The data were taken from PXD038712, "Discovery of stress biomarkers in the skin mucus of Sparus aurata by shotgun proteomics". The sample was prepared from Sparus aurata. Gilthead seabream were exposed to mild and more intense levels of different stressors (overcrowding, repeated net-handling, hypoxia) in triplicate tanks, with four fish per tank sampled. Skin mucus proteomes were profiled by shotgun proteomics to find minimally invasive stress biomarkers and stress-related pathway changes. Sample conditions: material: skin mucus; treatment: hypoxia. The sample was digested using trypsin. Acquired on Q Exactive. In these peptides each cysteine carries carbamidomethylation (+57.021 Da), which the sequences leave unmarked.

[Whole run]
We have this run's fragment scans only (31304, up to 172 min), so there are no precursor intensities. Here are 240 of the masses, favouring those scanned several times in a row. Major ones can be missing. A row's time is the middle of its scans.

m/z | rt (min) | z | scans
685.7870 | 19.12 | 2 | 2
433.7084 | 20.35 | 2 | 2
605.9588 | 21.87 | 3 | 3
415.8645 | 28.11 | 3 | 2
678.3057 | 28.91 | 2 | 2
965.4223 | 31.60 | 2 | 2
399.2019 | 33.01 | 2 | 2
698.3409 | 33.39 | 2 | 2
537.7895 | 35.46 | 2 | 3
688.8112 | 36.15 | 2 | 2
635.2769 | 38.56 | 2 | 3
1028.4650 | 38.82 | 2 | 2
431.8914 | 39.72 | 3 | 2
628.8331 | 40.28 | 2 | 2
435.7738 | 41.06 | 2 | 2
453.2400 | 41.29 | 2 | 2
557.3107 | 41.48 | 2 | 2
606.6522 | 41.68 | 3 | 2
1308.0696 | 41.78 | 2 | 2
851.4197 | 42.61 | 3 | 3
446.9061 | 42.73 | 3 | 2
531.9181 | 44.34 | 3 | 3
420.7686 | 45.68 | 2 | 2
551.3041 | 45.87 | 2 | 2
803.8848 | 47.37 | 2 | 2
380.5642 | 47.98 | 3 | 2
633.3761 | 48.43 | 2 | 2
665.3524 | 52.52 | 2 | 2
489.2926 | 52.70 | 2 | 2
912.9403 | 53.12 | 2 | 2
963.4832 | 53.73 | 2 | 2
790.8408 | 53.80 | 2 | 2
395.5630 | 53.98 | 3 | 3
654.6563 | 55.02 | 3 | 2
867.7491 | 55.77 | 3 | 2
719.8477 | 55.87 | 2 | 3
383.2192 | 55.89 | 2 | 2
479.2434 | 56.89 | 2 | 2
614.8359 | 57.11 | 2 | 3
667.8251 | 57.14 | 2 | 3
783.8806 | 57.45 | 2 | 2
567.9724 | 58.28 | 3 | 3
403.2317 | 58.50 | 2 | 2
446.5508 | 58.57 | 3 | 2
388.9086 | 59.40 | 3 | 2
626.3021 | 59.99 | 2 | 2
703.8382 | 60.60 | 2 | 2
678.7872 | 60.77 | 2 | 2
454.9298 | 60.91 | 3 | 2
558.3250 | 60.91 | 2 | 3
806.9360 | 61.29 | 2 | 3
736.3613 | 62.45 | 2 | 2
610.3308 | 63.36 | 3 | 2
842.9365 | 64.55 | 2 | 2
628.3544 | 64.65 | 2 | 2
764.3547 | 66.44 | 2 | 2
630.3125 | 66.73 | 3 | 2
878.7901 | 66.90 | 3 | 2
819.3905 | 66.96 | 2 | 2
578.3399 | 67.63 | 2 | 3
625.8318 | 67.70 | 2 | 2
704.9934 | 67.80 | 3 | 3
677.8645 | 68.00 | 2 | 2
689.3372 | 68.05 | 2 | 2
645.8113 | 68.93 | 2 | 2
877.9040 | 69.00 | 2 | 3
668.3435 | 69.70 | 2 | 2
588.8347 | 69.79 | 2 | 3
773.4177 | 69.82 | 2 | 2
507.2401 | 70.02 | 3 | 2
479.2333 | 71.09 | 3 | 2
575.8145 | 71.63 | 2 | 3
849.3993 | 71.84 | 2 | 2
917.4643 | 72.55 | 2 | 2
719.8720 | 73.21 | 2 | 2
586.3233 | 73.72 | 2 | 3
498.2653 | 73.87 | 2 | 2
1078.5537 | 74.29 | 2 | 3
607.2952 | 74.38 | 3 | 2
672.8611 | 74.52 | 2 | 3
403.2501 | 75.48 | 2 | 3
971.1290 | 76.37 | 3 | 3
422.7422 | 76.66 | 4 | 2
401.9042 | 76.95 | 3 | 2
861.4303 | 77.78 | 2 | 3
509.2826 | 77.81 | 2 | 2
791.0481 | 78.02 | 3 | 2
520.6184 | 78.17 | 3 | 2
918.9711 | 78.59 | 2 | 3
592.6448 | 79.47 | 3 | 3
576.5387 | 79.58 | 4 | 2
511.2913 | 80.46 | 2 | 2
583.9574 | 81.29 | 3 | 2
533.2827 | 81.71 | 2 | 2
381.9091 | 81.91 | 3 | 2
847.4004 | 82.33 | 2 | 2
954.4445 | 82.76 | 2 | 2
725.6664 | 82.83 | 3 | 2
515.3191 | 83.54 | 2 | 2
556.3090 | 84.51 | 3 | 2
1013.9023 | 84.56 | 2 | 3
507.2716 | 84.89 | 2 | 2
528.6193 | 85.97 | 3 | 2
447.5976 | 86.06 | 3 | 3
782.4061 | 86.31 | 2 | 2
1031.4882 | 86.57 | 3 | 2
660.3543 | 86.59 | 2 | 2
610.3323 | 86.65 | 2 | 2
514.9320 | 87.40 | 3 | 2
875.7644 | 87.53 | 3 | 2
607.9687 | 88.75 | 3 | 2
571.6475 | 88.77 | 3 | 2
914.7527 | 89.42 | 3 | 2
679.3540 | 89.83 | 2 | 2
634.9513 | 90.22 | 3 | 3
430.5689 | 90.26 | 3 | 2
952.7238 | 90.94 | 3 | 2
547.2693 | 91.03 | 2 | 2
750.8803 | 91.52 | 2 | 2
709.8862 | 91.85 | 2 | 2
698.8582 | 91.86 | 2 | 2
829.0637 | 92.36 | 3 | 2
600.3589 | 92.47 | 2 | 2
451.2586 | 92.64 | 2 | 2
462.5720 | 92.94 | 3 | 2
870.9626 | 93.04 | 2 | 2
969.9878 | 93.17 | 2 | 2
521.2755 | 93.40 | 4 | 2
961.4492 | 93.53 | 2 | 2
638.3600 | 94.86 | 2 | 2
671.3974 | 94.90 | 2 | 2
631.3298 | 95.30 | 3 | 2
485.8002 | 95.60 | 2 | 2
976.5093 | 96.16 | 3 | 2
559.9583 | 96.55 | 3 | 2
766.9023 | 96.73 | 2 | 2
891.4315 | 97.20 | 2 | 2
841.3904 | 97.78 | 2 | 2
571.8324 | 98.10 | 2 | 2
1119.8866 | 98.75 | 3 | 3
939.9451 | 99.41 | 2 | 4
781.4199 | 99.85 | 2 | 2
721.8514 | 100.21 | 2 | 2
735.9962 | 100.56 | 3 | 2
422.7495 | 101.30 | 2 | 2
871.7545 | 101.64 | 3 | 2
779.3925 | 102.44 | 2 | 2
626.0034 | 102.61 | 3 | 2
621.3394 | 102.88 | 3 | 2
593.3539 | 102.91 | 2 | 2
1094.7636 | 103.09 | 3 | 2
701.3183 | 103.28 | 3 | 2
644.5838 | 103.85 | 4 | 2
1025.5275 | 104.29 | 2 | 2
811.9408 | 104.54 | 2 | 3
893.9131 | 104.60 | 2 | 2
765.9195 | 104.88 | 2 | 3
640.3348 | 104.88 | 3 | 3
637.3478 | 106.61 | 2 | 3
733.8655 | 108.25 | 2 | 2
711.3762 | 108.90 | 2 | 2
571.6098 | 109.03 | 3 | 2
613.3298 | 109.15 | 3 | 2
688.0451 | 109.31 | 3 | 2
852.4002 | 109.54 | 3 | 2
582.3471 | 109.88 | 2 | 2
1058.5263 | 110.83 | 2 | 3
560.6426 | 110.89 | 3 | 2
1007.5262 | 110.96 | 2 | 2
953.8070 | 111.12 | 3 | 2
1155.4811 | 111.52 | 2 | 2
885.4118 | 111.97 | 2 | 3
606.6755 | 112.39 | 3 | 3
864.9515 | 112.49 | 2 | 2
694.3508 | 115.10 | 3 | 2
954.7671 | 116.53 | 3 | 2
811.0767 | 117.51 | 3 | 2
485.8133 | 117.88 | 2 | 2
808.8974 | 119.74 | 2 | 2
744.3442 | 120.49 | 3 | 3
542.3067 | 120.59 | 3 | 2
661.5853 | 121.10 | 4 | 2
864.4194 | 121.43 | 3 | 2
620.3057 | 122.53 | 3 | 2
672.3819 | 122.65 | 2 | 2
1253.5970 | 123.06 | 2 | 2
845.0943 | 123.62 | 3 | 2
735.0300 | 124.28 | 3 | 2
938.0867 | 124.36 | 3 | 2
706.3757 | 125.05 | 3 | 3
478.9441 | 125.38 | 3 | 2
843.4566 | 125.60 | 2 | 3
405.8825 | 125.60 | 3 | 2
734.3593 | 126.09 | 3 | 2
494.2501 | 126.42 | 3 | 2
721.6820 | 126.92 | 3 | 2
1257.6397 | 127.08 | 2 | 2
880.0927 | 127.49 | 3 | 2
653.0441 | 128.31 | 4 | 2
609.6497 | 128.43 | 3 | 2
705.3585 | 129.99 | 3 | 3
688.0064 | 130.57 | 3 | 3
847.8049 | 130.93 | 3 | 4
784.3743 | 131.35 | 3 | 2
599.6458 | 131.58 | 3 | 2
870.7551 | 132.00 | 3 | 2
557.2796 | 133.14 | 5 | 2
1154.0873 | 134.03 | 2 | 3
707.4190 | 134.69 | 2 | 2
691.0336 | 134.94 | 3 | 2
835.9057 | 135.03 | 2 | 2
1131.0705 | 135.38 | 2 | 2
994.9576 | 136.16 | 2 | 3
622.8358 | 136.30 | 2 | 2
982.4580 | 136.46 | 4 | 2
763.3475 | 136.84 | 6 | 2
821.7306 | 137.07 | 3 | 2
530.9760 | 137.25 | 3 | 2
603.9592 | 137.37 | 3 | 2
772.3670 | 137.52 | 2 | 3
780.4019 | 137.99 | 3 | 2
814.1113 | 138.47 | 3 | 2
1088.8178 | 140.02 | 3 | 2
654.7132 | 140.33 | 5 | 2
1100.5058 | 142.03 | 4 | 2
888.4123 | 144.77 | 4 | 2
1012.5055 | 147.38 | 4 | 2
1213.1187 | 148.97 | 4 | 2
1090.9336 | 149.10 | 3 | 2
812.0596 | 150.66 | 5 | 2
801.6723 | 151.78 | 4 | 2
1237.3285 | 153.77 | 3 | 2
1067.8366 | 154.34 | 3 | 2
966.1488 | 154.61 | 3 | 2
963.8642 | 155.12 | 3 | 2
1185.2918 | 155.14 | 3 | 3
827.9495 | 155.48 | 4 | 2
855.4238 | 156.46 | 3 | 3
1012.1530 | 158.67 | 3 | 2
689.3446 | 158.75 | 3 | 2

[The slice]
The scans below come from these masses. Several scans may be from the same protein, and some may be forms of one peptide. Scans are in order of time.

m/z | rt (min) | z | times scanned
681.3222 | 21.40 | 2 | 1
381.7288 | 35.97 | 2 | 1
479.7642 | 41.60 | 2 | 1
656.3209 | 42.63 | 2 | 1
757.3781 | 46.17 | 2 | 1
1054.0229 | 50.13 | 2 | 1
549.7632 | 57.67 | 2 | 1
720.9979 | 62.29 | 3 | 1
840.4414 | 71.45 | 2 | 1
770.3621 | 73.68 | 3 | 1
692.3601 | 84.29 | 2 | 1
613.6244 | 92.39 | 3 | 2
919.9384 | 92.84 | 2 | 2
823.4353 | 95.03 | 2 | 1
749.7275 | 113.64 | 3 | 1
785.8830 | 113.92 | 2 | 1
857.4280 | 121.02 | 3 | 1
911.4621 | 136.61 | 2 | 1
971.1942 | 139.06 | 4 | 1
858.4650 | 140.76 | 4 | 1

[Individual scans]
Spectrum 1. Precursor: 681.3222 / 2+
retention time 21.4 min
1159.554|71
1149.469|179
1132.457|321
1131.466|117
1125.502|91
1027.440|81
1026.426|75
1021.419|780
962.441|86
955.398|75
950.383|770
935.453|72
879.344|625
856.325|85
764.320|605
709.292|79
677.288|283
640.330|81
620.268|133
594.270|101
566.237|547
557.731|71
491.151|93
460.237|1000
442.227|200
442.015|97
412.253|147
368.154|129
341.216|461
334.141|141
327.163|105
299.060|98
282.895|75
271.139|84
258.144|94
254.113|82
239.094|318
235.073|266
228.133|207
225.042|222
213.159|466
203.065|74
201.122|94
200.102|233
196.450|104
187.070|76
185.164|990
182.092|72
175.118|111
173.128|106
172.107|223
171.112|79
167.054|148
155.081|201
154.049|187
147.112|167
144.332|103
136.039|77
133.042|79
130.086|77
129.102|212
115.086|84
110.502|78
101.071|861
Fragment ions:
101.071	Imm-Q
129.102	y1-H2O
130.086	y1-NH3
133.042	Imm-C(cam)
147.112	y1
172.107	QA-CO internal
185.164	a2
187.070	AD internal
200.102	QA internal
203.065	DS internal
213.159	b2
228.133	VQ internal
258.144	y2-H2O
271.139	QAA internal
341.216	b3
412.253	b4
442.227	y4-H2O
460.237	y4
566.237	y11-H2O^2
620.268	y5
677.288	y6
764.320	y7
879.344	y8
950.383	y9
1021.419	y10
1131.466	y11-H2O
1132.457	y11-NH3
1149.469	y11
Matches:
1. LVQAADSGCPSEK	0.99
Source protein: HID1 domain containing (HID1, A0A671XIC1)

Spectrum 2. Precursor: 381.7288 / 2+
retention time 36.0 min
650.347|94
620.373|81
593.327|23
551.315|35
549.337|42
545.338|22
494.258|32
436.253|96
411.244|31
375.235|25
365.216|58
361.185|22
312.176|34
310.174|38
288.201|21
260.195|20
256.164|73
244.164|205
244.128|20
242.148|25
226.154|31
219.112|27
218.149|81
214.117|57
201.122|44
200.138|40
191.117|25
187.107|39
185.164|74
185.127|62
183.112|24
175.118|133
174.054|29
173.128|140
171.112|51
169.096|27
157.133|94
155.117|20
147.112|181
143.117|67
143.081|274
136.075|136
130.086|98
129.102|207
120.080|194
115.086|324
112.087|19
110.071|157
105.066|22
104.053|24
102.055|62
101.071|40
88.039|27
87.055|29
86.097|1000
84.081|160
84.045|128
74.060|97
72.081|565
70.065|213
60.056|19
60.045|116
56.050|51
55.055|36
Fragment ions:
84.081	Imm-K-NH3
86.097	Imm-L/I
115.086	a2
120.080	Imm-F
129.102	y1-H2O
130.086	y1-NH3
143.081	b2
147.112	y1
157.133	AI-CO internal
185.127	AI internal
191.117	AF-CO internal
200.138	y2-H2O
201.122	y2-NH3
214.117	b3
218.149	y2
219.112	AF internal
256.164	AAI internal
365.216	y3
436.253	y4
549.337	y5
620.373	y6
Matches:
1. AAAIAFAK	0.99
Source protein: Dehydrogenase/reductase SDR family member 6 (BDH2, A0A671WXL2)

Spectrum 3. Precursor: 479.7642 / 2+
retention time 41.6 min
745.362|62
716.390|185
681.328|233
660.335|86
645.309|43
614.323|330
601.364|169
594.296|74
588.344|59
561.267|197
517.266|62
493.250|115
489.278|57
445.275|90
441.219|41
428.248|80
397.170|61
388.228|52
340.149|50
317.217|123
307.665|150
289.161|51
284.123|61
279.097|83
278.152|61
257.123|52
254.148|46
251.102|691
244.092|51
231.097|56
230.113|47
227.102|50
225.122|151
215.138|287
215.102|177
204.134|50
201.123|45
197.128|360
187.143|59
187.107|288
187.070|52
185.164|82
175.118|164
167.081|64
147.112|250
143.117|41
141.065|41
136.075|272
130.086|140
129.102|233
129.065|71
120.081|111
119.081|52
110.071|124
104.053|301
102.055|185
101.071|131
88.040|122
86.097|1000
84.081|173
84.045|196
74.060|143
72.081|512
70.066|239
Fragment ions:
72.081	Imm-V
84.045	Imm-E-H2O
84.081	Imm-K-NH3
86.097	Imm-L/I
88.040	Imm-D
101.071	Imm-Q
102.055	a1
129.102	y1-H2O
130.086	y1-NH3
147.112	y1
215.138	a2
225.122	b2-H2O
317.217	y3
340.149	b3-H2O
397.170	b4-H2O
428.248	y4-NH3
445.275	y4
601.364	y6
716.390	y7
Matches:
1. ELDGVQGIK	0.99
Source protein: Dehydrogenase/reductase SDR family member 6 (BDH2, A0A671WXL2)

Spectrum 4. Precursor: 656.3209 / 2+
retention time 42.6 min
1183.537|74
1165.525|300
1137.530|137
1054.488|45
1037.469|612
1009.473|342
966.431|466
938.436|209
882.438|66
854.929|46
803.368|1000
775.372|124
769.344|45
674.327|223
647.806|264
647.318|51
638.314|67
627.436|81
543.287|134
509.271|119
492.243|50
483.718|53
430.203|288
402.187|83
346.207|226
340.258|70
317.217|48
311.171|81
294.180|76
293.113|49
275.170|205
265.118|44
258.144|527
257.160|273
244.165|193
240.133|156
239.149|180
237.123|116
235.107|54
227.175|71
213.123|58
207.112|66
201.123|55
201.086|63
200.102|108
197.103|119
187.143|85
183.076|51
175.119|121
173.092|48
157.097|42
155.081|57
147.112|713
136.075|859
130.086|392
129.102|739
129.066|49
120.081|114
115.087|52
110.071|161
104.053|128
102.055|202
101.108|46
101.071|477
Fragment ions:
101.071	Imm-Q
101.108	Imm-K
102.055	Imm-E
104.053	Imm-M
129.102	y1-H2O
130.086	y1-NH3
136.075	Imm-Y
147.112	y1
197.103	b2-NH3
200.102	AQ internal
207.112	YA-CO internal
235.107	YA internal
257.160	y2-H2O
258.144	y2-NH3
265.118	EY-CO internal
275.170	y2
293.113	EY internal
346.207	y3
402.187	b7^2
430.203	b4
483.718	b8^2
492.243	y4-NH3
509.271	y4
543.287	b5
638.314	y5
647.318	p-H2O^2
647.806	p-NH3^2
674.327	b6
775.372	a7
803.368	b7
882.438	y7
938.436	a8
966.431	b8
1009.473	a9
1037.469	b9
1137.530	a10
1165.525	b10
Matches:
1. GRTDLMEYAQK	0.99
Source protein: Argininosuccinate synthase (ASS1, A0A671YST2)

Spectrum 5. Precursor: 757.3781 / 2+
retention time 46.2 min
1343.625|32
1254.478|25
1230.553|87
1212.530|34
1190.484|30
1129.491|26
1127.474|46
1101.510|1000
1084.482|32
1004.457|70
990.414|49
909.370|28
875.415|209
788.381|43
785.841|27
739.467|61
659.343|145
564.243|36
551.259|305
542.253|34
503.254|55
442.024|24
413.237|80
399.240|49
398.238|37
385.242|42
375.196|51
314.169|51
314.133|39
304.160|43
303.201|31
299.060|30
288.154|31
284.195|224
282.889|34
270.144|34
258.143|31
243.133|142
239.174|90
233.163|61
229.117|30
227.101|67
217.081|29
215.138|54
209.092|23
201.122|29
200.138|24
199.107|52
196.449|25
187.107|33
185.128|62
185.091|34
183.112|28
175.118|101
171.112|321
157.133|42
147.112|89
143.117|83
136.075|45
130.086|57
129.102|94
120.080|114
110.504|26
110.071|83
Fragment ions:
143.117	a2
157.133	AL-CO internal
171.112	b2
175.118	y1
185.128	AL internal
199.107	EP-CO internal
209.092	EP-H2O internal
215.138	LE-CO internal
217.081	ES internal
227.101	EP internal
243.133	LE internal
284.195	b3
304.160	y2
314.133	PES internal
314.169	ALE internal
375.196	y3
385.242	a4
413.237	b4
503.254	y4
542.253	y10-H2O^2
551.259	y10^2
659.343	y6
788.381	y7
875.415	y8
1004.457	y9
1084.482	y10-NH3
1101.510	y10
1230.553	y11
1343.625	y12
Matches:
1. VALEPESEGVQAER	0.99
Source protein: Ankyrin repeat domain 44 (ANKRD44, A0A671YPC2)

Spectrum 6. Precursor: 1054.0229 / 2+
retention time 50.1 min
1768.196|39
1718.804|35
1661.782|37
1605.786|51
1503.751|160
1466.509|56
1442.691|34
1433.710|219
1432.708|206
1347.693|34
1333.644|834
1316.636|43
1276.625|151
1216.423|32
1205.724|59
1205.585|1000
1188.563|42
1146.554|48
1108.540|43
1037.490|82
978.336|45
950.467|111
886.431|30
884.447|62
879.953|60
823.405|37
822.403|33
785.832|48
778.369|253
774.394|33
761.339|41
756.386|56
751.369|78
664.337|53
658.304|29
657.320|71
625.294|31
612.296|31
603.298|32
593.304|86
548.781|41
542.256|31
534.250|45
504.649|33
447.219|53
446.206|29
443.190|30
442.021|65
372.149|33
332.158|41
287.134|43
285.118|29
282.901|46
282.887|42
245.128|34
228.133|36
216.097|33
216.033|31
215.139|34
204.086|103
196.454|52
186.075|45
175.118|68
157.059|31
Fragment ions:
175.118	y1
215.139	b2
216.097	NT internal
228.133	AVG internal
287.134	NTA internal
593.304	y5
603.298	y13^2
657.320	b7-H2O
658.304	b7-NH3
664.337	y6
751.369	y7
756.386	b8-H2O
774.394	b8
822.403	y8
884.447	b10-H2O
950.467	y10
1037.490	y11
1108.540	y12
1188.563	y13-NH3
1205.585	y13
1276.625	y14
1316.636	y15-NH3
1333.644	y15
1432.708	y16
1433.710	y16 M+1
1503.751	y17
Matches:
1. LTSSNTAVGAPASGAASAGPYTR	0.99
Source protein: chitinase (LOC115583589, A0A671VA65)

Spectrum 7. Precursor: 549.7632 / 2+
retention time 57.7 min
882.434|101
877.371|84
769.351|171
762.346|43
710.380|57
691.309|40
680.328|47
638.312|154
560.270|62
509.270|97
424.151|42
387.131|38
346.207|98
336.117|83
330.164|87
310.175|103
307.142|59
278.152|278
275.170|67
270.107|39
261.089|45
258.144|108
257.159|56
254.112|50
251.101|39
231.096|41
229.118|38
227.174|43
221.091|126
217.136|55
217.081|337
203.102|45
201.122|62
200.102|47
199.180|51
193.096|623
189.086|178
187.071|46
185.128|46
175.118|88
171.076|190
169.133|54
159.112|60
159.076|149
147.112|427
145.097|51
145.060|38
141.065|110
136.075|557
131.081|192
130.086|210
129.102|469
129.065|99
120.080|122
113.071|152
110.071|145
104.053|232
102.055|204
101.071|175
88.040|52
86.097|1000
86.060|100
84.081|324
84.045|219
Against scan 4, the neutral mass is about 213.12 Da lighter. Shared peaks include scan 4's y1, y2, y3, y4, y5 and y7. Moved by the same mass: that scan's b4 to 217.081 (b2 here), b5 to 330.164 (b3 here).
Fragment ions:
84.045	Imm-E-H2O
84.081	Imm-K-NH3
86.097	Imm-L/I
88.040	Imm-D
101.071	Imm-Q
102.055	Imm-E
104.053	Imm-M
129.102	y1-H2O
130.086	y1-NH3
136.075	Imm-Y
147.112	y1
189.086	a2
200.102	AQ internal
201.122	DL-CO internal
217.081	b2
229.118	DL internal
257.159	y2-H2O
258.144	y2-NH3
261.089	ME internal
275.170	y2
330.164	b3
346.207	y3
424.151	MEY internal
509.270	y4
638.312	y5
769.351	y6
882.434	y7
Matches:
1. TDLMEYAQK	0.90
Source protein: Argininosuccinate synthase (ASS1, A0A671YST2)

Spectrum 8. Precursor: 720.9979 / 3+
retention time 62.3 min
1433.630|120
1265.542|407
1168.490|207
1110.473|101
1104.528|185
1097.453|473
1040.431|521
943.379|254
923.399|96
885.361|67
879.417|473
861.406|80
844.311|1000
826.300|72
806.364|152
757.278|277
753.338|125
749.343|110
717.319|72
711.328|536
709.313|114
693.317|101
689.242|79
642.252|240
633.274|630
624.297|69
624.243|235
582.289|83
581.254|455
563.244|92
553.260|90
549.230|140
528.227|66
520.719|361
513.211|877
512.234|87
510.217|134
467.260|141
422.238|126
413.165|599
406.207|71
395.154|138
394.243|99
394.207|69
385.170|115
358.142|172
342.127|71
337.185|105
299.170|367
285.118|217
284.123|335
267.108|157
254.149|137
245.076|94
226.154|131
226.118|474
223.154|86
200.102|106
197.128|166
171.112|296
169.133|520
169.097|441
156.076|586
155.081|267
Fragment ions: none
Matches: no peptide assigned

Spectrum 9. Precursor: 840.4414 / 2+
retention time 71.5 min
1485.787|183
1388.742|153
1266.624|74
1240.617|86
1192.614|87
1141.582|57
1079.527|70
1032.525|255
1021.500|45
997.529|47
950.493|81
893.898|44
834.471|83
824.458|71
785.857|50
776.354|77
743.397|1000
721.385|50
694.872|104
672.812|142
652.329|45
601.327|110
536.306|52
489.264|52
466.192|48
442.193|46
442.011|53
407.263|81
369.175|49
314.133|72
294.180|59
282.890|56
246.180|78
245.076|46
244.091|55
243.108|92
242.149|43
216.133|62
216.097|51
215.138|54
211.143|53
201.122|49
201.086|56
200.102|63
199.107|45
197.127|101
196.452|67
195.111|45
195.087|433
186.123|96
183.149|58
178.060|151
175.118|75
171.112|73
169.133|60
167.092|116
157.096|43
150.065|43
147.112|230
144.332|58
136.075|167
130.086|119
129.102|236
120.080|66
Fragment ions:
129.102	y1-H2O
130.086	y1-NH3
136.075	Imm-Y
147.112	y1
167.092	a2
169.133	PV-CO internal
195.087	b2
195.111	PP internal
197.127	PV internal
216.097	NE-CO internal
242.149	QL internal
244.091	NE internal
246.180	y2
294.180	PPV internal
407.263	PPVI internal
489.264	y4
536.306	PPVIE internal
652.329	y5
694.872	y12^2
743.397	y13^2
950.493	y8
1079.527	y9
1192.614	y10
1388.742	y12
1485.787	y13
Matches:
1. GHPPVIEGQLYNEVK	0.99
Source protein: Nuclear migration protein nudC (NUDC, A0A671UTP3)

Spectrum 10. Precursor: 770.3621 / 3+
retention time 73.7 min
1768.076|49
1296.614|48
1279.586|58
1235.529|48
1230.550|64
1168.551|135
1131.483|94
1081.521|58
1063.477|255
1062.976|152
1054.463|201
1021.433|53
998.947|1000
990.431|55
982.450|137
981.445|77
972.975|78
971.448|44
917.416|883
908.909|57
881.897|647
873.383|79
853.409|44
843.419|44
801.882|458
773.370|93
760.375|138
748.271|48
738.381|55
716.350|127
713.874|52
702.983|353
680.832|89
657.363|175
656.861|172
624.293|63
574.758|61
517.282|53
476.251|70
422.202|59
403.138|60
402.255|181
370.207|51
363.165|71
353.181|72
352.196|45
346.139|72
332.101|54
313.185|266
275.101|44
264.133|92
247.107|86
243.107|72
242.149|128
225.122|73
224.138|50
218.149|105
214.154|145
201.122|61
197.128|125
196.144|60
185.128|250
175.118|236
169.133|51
Fragment ions:
175.118	y1
185.128	b2
214.154	LQ-CO internal
242.149	LQ internal
243.107	GNA internal
313.185	b3
332.101	CGN internal
363.165	QYA internal
402.255	y3
403.138	ACGN internal
476.251	b4
517.282	y4
574.758	y9^2
624.293	y10^2
680.832	y11^2
716.350	y12^2
773.370	y13^2
801.882	y14^2
873.383	y15-NH3^2
881.897	y15^2
908.909	y16-NH3^2
917.416	y16^2
971.448	y8-NH3
990.431	y17-NH3^2
998.947	y17^2
1054.463	y18-NH3^2
1062.976	y18^2
1063.477	y18^2 M+1
1131.483	y9-NH3
1230.550	y10-NH3
Matches:
1. ALQYACGNALVCENVEDARR	0.99
Source protein: Structural maintenance of chromosomes protein (SMC1A, A0A671XB76)

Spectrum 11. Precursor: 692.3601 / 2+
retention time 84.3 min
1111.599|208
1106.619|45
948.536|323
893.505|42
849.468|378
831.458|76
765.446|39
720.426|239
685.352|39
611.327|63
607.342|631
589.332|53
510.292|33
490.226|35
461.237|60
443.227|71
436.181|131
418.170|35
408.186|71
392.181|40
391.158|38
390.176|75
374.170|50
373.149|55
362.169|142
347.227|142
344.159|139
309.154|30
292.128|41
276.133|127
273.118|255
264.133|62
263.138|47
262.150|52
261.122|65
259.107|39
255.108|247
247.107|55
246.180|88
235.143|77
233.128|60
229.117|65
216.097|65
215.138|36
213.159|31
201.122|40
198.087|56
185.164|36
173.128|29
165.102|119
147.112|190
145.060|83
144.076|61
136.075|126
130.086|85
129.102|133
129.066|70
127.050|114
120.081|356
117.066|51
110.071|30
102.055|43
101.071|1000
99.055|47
Fragment ions:
101.071	Imm-Q
102.055	Imm-E
117.066	a2
127.050	b2-H2O
129.102	y1-H2O
130.086	y1-NH3
136.075	Imm-Y
145.060	b2
147.112	y1
173.128	TV-CO internal
198.087	SQ-H2O internal
201.122	TV internal
216.097	SQ internal
229.117	VE internal
233.128	PY-CO internal
235.143	YV-CO internal
246.180	y2
255.108	b3-H2O
261.122	PY internal
263.138	YV internal
264.133	QY-CO internal
273.118	b3
292.128	QY internal
344.159	PYT-H2O internal
347.227	y3
362.169	PYT internal
374.170	YVE-H2O internal
392.181	YVE internal
408.186	a4
418.170	b4-H2O
436.181	b4
461.237	PYTV internal
510.292	y4
589.332	y5-H2O
607.342	y5
611.327	y10-H2O^2
720.426	y6
831.458	y7-H2O
849.468	y7
948.536	y8
1111.599	y9
Matches:
1. GSQYVELPYTVK	0.99
Source protein: N(6)-L-threonylcarbamoyladenine synthase (OSGEP, A0A671VPK1)

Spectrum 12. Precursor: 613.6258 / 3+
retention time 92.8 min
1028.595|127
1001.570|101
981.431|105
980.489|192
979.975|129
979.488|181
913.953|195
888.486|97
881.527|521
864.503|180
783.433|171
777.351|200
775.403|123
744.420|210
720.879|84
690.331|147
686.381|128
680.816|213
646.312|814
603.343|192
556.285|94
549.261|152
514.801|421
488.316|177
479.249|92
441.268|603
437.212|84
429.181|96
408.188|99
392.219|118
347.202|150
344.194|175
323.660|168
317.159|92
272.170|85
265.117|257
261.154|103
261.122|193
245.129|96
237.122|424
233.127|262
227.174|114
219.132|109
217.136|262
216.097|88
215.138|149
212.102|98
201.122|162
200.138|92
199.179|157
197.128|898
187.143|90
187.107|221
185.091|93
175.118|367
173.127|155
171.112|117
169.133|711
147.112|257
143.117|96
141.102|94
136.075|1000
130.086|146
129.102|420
Fragment ions:
136.075	Imm-Y
175.118	y1
237.122	a2
265.117	b2
323.660	y6^2
347.202	y3
437.212	PPGQG internal
479.249	b4
549.261	y5
646.312	y6
680.816	y13^2
777.351	y7
Matches:
1. TYITPPGQGFMPSDTAR	0.90
Source protein: N(6)-L-threonylcarbamoyladenine synthase (OSGEP, A0A671VPK1)

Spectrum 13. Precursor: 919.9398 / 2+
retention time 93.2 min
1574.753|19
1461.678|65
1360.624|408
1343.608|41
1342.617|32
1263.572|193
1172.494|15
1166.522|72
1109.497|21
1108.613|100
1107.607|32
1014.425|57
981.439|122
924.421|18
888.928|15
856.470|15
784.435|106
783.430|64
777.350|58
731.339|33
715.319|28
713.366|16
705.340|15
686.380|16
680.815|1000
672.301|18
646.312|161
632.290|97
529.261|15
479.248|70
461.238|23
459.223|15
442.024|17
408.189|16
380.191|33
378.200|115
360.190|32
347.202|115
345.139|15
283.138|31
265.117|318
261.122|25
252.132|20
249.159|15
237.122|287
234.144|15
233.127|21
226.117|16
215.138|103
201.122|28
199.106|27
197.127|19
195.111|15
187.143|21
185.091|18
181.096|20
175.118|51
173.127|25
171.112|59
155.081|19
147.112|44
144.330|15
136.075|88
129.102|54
The same neutral mass as scan 12, in a different charge state and at about the same time. The peaks in common include that scan's b2, b4, y1, y3, y6, y7 and y13^2.
Fragment ions:
136.075	Imm-Y
155.081	PG internal
171.112	TP-CO internal
175.118	y1
181.096	TP-H2O internal
185.091	PS internal
187.143	IT-CO internal
195.111	PP internal
197.127	IT-H2O internal
199.106	TP internal
215.138	IT internal
237.122	a2
252.132	PPG internal
265.117	b2
283.138	PGQ internal
347.202	y3
360.190	b3-H2O
378.200	b3
380.191	PPGQ internal
461.238	b4-H2O
479.248	b4
632.290	y12^2
646.312	y6
672.301	y13-NH3^2
680.815	y13^2
731.339	y14^2
777.350	y7
924.421	y8
981.439	y9
1109.497	y10
1166.522	y11
1263.572	y12
1342.617	y13-H2O
1343.608	y13-NH3
1360.624	y13
1461.678	y14
1574.753	y15
Matches:
1. TYITPPGQGFMPSDTAR	0.99
Source protein: N(6)-L-threonylcarbamoyladenine synthase (OSGEP, A0A671VPK1)

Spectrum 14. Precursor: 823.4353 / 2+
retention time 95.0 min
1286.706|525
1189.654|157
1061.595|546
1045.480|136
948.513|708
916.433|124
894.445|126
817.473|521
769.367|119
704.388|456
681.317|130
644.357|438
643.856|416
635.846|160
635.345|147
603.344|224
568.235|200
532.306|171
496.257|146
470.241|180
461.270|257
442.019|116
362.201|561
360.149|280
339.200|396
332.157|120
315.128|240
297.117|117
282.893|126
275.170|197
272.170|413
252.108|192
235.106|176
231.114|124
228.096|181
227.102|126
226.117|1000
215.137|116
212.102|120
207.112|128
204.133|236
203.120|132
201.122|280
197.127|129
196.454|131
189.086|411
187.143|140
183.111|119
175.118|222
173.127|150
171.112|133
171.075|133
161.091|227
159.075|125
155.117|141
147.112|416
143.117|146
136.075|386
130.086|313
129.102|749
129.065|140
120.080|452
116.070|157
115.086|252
Fragment ions:
129.065	AG internal
129.102	y1-H2O
130.086	y1-NH3
143.117	AV-CO internal
147.112	y1
159.075	TG internal
161.091	a2
171.075	b2-H2O
171.112	AV internal
187.143	LT-CO internal
189.086	b2
197.127	LT-H2O internal
204.133	y2
212.102	NP internal
215.137	LT internal
226.117	PQ internal
228.096	b3-H2O
275.170	y3
332.157	a4
339.200	PQL internal
360.149	b4
362.201	y4
461.270	y5
470.241	PQLM internal
532.306	y6
568.235	b6-NH3
603.344	y7
635.345	y13-NH3^2
635.846	y13-NH3^2 M+1
643.856	y13^2
644.357	y13^2 M+1
681.317	b7-NH3
704.388	y8
817.473	y9
948.513	y10
1061.595	y11
1189.654	y12
1286.706	y13
Matches:
1. STGNPQLMLTAAVSAGK	0.99
Source protein: chitinase (LOC115583589, A0A671VA65)

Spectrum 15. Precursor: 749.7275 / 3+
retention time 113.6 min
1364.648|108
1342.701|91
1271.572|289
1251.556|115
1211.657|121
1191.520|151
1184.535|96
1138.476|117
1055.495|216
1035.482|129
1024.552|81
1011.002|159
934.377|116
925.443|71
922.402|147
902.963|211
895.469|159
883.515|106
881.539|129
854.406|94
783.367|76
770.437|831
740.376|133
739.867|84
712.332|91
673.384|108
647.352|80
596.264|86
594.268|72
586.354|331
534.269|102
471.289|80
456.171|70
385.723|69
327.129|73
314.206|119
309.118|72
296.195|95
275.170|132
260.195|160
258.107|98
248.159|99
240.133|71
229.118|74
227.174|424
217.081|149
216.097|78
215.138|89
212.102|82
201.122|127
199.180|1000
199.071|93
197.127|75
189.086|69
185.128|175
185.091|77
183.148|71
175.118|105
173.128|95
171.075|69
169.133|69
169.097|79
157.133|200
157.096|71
Fragment ions:
157.096	PS-CO internal
169.133	PV-CO internal
173.128	LS-CO internal
185.091	PS internal
189.086	SE-CO internal
197.127	PV internal
199.071	SE-H2O internal
199.180	a2
201.122	LS internal
217.081	SE internal
227.174	b2
229.118	VE internal
258.107	EQ internal
260.195	y2
296.195	b3-H2O
314.206	b3
385.723	y7^2
471.289	y4-H2O
586.354	y5
594.268	PVEHM internal
673.384	y6
740.376	y13^2
770.437	y7
883.515	y8
902.963	y16^2
1011.002	y18^2
1211.657	y11
1342.701	y12
1364.648	b12
Matches:
1. LLSEPVEHMAEQLPSPTQLK	0.99
Source protein: 1-phosphatidylinositol 4,5-bisphosphate phosphodiesterase gamma (plcg2, A0A671USD7)

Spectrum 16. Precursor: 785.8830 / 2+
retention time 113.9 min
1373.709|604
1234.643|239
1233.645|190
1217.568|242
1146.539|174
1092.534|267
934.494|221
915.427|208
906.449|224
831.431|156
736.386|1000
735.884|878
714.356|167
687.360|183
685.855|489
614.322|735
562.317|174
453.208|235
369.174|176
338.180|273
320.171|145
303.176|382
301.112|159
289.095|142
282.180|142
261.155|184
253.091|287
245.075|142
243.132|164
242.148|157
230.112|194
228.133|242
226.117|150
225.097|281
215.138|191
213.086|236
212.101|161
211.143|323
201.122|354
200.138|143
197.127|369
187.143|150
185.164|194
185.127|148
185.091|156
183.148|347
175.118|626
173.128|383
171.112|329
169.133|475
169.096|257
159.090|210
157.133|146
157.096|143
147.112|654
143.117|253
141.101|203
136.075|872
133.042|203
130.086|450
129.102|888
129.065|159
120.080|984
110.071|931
Fragment ions:
159.090	Imm-W
175.118	y1
301.112	b3
303.176	y2
614.322	y5
915.427	y7
Matches:
1. QGDLEIWDPVDQR	0.90
Source protein: 1-phosphatidylinositol 4,5-bisphosphate phosphodiesterase gamma (plcg2, A0A671USD7)
Probably co-isolated: SLHDALCVLSQTVK (2+), giving y1 147.112, b2 201.122, b3 338.180, b4 453.208, y5 562.317, y8 934.494, y11 1233.645

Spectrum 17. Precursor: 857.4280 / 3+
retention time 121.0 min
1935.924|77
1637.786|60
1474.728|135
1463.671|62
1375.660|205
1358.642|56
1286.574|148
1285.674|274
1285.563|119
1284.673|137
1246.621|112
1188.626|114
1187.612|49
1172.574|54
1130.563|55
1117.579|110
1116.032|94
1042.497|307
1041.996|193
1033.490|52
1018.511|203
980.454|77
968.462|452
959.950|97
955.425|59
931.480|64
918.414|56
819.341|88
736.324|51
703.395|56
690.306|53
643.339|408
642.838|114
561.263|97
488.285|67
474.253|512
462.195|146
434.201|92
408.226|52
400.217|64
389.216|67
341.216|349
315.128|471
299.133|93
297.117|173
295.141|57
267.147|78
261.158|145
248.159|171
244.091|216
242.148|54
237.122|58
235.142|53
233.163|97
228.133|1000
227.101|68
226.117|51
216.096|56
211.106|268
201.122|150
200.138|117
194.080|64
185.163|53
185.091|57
Fragment ions:
185.091	PS internal
200.138	a2
211.106	b2-NH3
216.096	NT internal
227.101	PE internal
228.133	b2
233.163	LF-CO internal
242.148	QL internal
248.159	y2
261.158	LF internal
267.147	FF-CO internal
295.141	FF internal
299.133	PSN internal
341.216	b3
389.216	QLF internal
400.217	y7-H2O^2
408.226	LFF internal
462.195	PSNY internal
474.253	y4
488.285	b4
561.263	PSNYV internal
690.306	PSNYVE internal
703.395	y6
931.480	y8
959.950	y17-NH3^2
968.462	y17^2
1018.511	y9
1033.490	y18-NH3^2
1041.996	y18^2
1042.497	y18^2 M+1
1117.579	y10
1246.621	y11
1358.642	y12-NH3
1375.660	y12
1474.728	y13
1637.786	y14
1935.924	y17
Matches:
1. VQLFFPSNYVEEVSNNTKPETK	0.99
Source protein: 1-phosphatidylinositol 4,5-bisphosphate phosphodiesterase gamma (plcg2, A0A671USD7)

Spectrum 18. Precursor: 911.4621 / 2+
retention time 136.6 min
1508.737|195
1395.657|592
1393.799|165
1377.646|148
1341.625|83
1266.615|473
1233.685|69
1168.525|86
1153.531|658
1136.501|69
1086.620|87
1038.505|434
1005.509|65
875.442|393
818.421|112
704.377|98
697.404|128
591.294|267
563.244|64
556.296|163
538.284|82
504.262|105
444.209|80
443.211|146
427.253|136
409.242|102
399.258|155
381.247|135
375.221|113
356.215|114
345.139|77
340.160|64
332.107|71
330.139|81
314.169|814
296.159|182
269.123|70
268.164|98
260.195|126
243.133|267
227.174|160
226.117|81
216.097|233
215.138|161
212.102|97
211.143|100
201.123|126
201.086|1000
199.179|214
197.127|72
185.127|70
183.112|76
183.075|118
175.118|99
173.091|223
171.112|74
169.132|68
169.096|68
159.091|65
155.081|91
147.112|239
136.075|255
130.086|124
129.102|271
Fragment ions:
129.102	y1-H2O
130.086	y1-NH3
136.075	Imm-Y
147.112	y1
173.091	a2
183.075	b2-H2O
183.112	LS-H2O internal
185.127	AL internal
199.179	LI-CO internal
201.086	b2
201.123	LS internal
215.138	IE-CO internal
227.174	LI internal
243.133	IE internal
260.195	y2
296.159	b3-H2O
314.169	b3
332.107	SED internal
356.215	LIE internal
375.221	y3
399.258	a4
409.242	b4-H2O
427.253	b4
444.209	NLSE internal
504.262	y4
538.284	b5-H2O
556.296	b5
591.294	y5
704.377	y6
818.421	y7
875.442	y8
1038.505	y9
1136.501	y10-NH3
1153.531	y10
1266.615	y11
1377.646	y12-H2O
1395.657	y12
1508.737	y13
Matches:
1. EALIEIDYGNLSEDLK	0.99
Source protein: Structural maintenance of chromosomes protein (SMC1A, A0A671XB76)

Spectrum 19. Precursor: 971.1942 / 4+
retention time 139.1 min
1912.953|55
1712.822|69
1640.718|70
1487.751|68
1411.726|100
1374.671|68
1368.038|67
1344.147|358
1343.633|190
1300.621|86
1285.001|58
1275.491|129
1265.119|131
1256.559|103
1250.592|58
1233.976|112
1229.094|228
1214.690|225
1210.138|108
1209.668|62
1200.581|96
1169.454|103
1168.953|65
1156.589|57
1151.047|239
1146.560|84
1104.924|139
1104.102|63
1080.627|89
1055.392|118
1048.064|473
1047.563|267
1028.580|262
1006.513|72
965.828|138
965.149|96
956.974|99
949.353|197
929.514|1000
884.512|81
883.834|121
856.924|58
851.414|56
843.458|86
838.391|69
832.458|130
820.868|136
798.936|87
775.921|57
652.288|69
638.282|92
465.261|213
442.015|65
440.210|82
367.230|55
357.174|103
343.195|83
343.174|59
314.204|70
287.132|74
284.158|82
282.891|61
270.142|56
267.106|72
Fragment ions: none
Matches: unidentified

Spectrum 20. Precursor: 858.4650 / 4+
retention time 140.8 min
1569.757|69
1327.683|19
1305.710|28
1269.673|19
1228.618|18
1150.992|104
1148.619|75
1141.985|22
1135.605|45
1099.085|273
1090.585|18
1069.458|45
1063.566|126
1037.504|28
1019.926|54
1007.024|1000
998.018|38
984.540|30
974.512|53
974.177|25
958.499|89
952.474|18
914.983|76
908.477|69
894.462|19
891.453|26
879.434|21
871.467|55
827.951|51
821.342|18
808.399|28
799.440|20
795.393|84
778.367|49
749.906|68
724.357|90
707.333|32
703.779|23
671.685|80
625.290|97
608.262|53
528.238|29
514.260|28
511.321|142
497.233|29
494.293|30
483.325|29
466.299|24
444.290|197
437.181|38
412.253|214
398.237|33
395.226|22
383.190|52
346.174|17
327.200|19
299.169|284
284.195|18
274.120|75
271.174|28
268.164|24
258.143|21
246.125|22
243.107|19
Fragment ions:
243.107	NQ internal
258.143	VTG internal
268.164	PVA internal
271.174	a3
284.195	ALV internal
299.169	b3
383.190	PVAD internal
395.226	b4-NH3
412.253	b4
444.290	y4
483.325	a5
494.293	b5-NH3
497.233	PVADN internal
511.321	b5
625.290	PVADNQ internal
671.685	y21^3
749.906	y15^2
799.440	y16^2
827.951	y17^2
871.467	y18^2
914.983	y19^2
958.499	y20^2
974.177	y30^3
974.512	y30^3 M+1
984.540	y10
998.018	y21-H2O^2
1007.024	y21^2
1063.566	y22^2
1099.085	y23^2
1135.605	b11
1148.619	y24^2
1269.673	y26^2
1305.710	b13
Matches:
1. NLALVPVADNQVALPSSSGVGAMVRPVTGADVGIR	0.90
Source protein: Syndecan binding protein (syntenin) 2 (sdcbp2, A0A671WV36)

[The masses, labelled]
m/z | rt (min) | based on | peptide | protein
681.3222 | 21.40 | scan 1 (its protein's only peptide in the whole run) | LVQAADSGCPSEK | HID1 (rests on one peptide)
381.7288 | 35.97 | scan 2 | AAAIAFAK | BDH2
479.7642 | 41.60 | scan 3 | ELDGVQGIK | BDH2
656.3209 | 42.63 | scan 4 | GRTDLMEYAQK | ASS1
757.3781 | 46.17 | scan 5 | VALEPESEGVQAER | ANKRD44
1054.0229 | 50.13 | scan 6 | LTSSNTAVGAPASGAASAGPYTR | chitinase (A0A671VA65)
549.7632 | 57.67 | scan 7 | TDLMEYAQK | ASS1
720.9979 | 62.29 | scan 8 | unknown | -
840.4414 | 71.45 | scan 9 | GHPPVIEGQLYNEVK | NUDC
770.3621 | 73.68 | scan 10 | ALQYACGNALVCENVEDARR | SMC1A
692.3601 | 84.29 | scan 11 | GSQYVELPYTVK | OSGEP
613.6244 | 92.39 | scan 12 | TYITPPGQGFMPSDTAR | OSGEP
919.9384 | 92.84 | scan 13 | TYITPPGQGFMPSDTAR | OSGEP
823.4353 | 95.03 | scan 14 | STGNPQLMLTAAVSAGK | chitinase (A0A671VA65)
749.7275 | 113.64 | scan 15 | LLSEPVEHMAEQLPSPTQLK | plcg2
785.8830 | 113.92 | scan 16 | QGDLEIWDPVDQR | plcg2
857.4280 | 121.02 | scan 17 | VQLFFPSNYVEEVSNNTKPETK | plcg2
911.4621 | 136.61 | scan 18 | EALIEIDYGNLSEDLK | SMC1A
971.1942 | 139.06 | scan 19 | unknown | -
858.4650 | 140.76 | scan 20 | NLALVPVADNQVALPSSSGVGAMVRPVTGADVGIR | sdcbp2

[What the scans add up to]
- Scans 2 and 3: 2 peptides of Dehydrogenase/reductase SDR family member 6 (BDH2, A0A671WXL2). These scans cover residues 21-28 and 45-53 of its 245 residues.
- Scans 4 and 7: 2 peptides of Argininosuccinate synthase (ASS1, A0A671YST2). These scans cover residues 155-165 of its 412 residues.
- Scans 6 and 14: 2 peptides of chitinase (LOC115583589, A0A671VA65). These scans cover residues 187-203 and 288-310 of its 484 residues.
- Scans 10 and 18: 2 peptides of Structural maintenance of chromosomes protein (SMC1A, A0A671XB76). These scans cover residues 608-627 and 975-990 of its 1231 residues.
- Scans 11, 12 and 13: 2 peptides of N(6)-L-threonylcarbamoyladenine synthase (OSGEP, A0A671VPK1). These scans cover residues 54-70 and 210-221 of its 359 residues.
- Scans 15, 16 and 17: 3 peptides of 1-phosphatidylinositol 4,5-bisphosphate phosphodiesterase gamma (plcg2, A0A671USD7). These scans cover residues 426-445, 472-484 and 803-824 of its 1248 residues.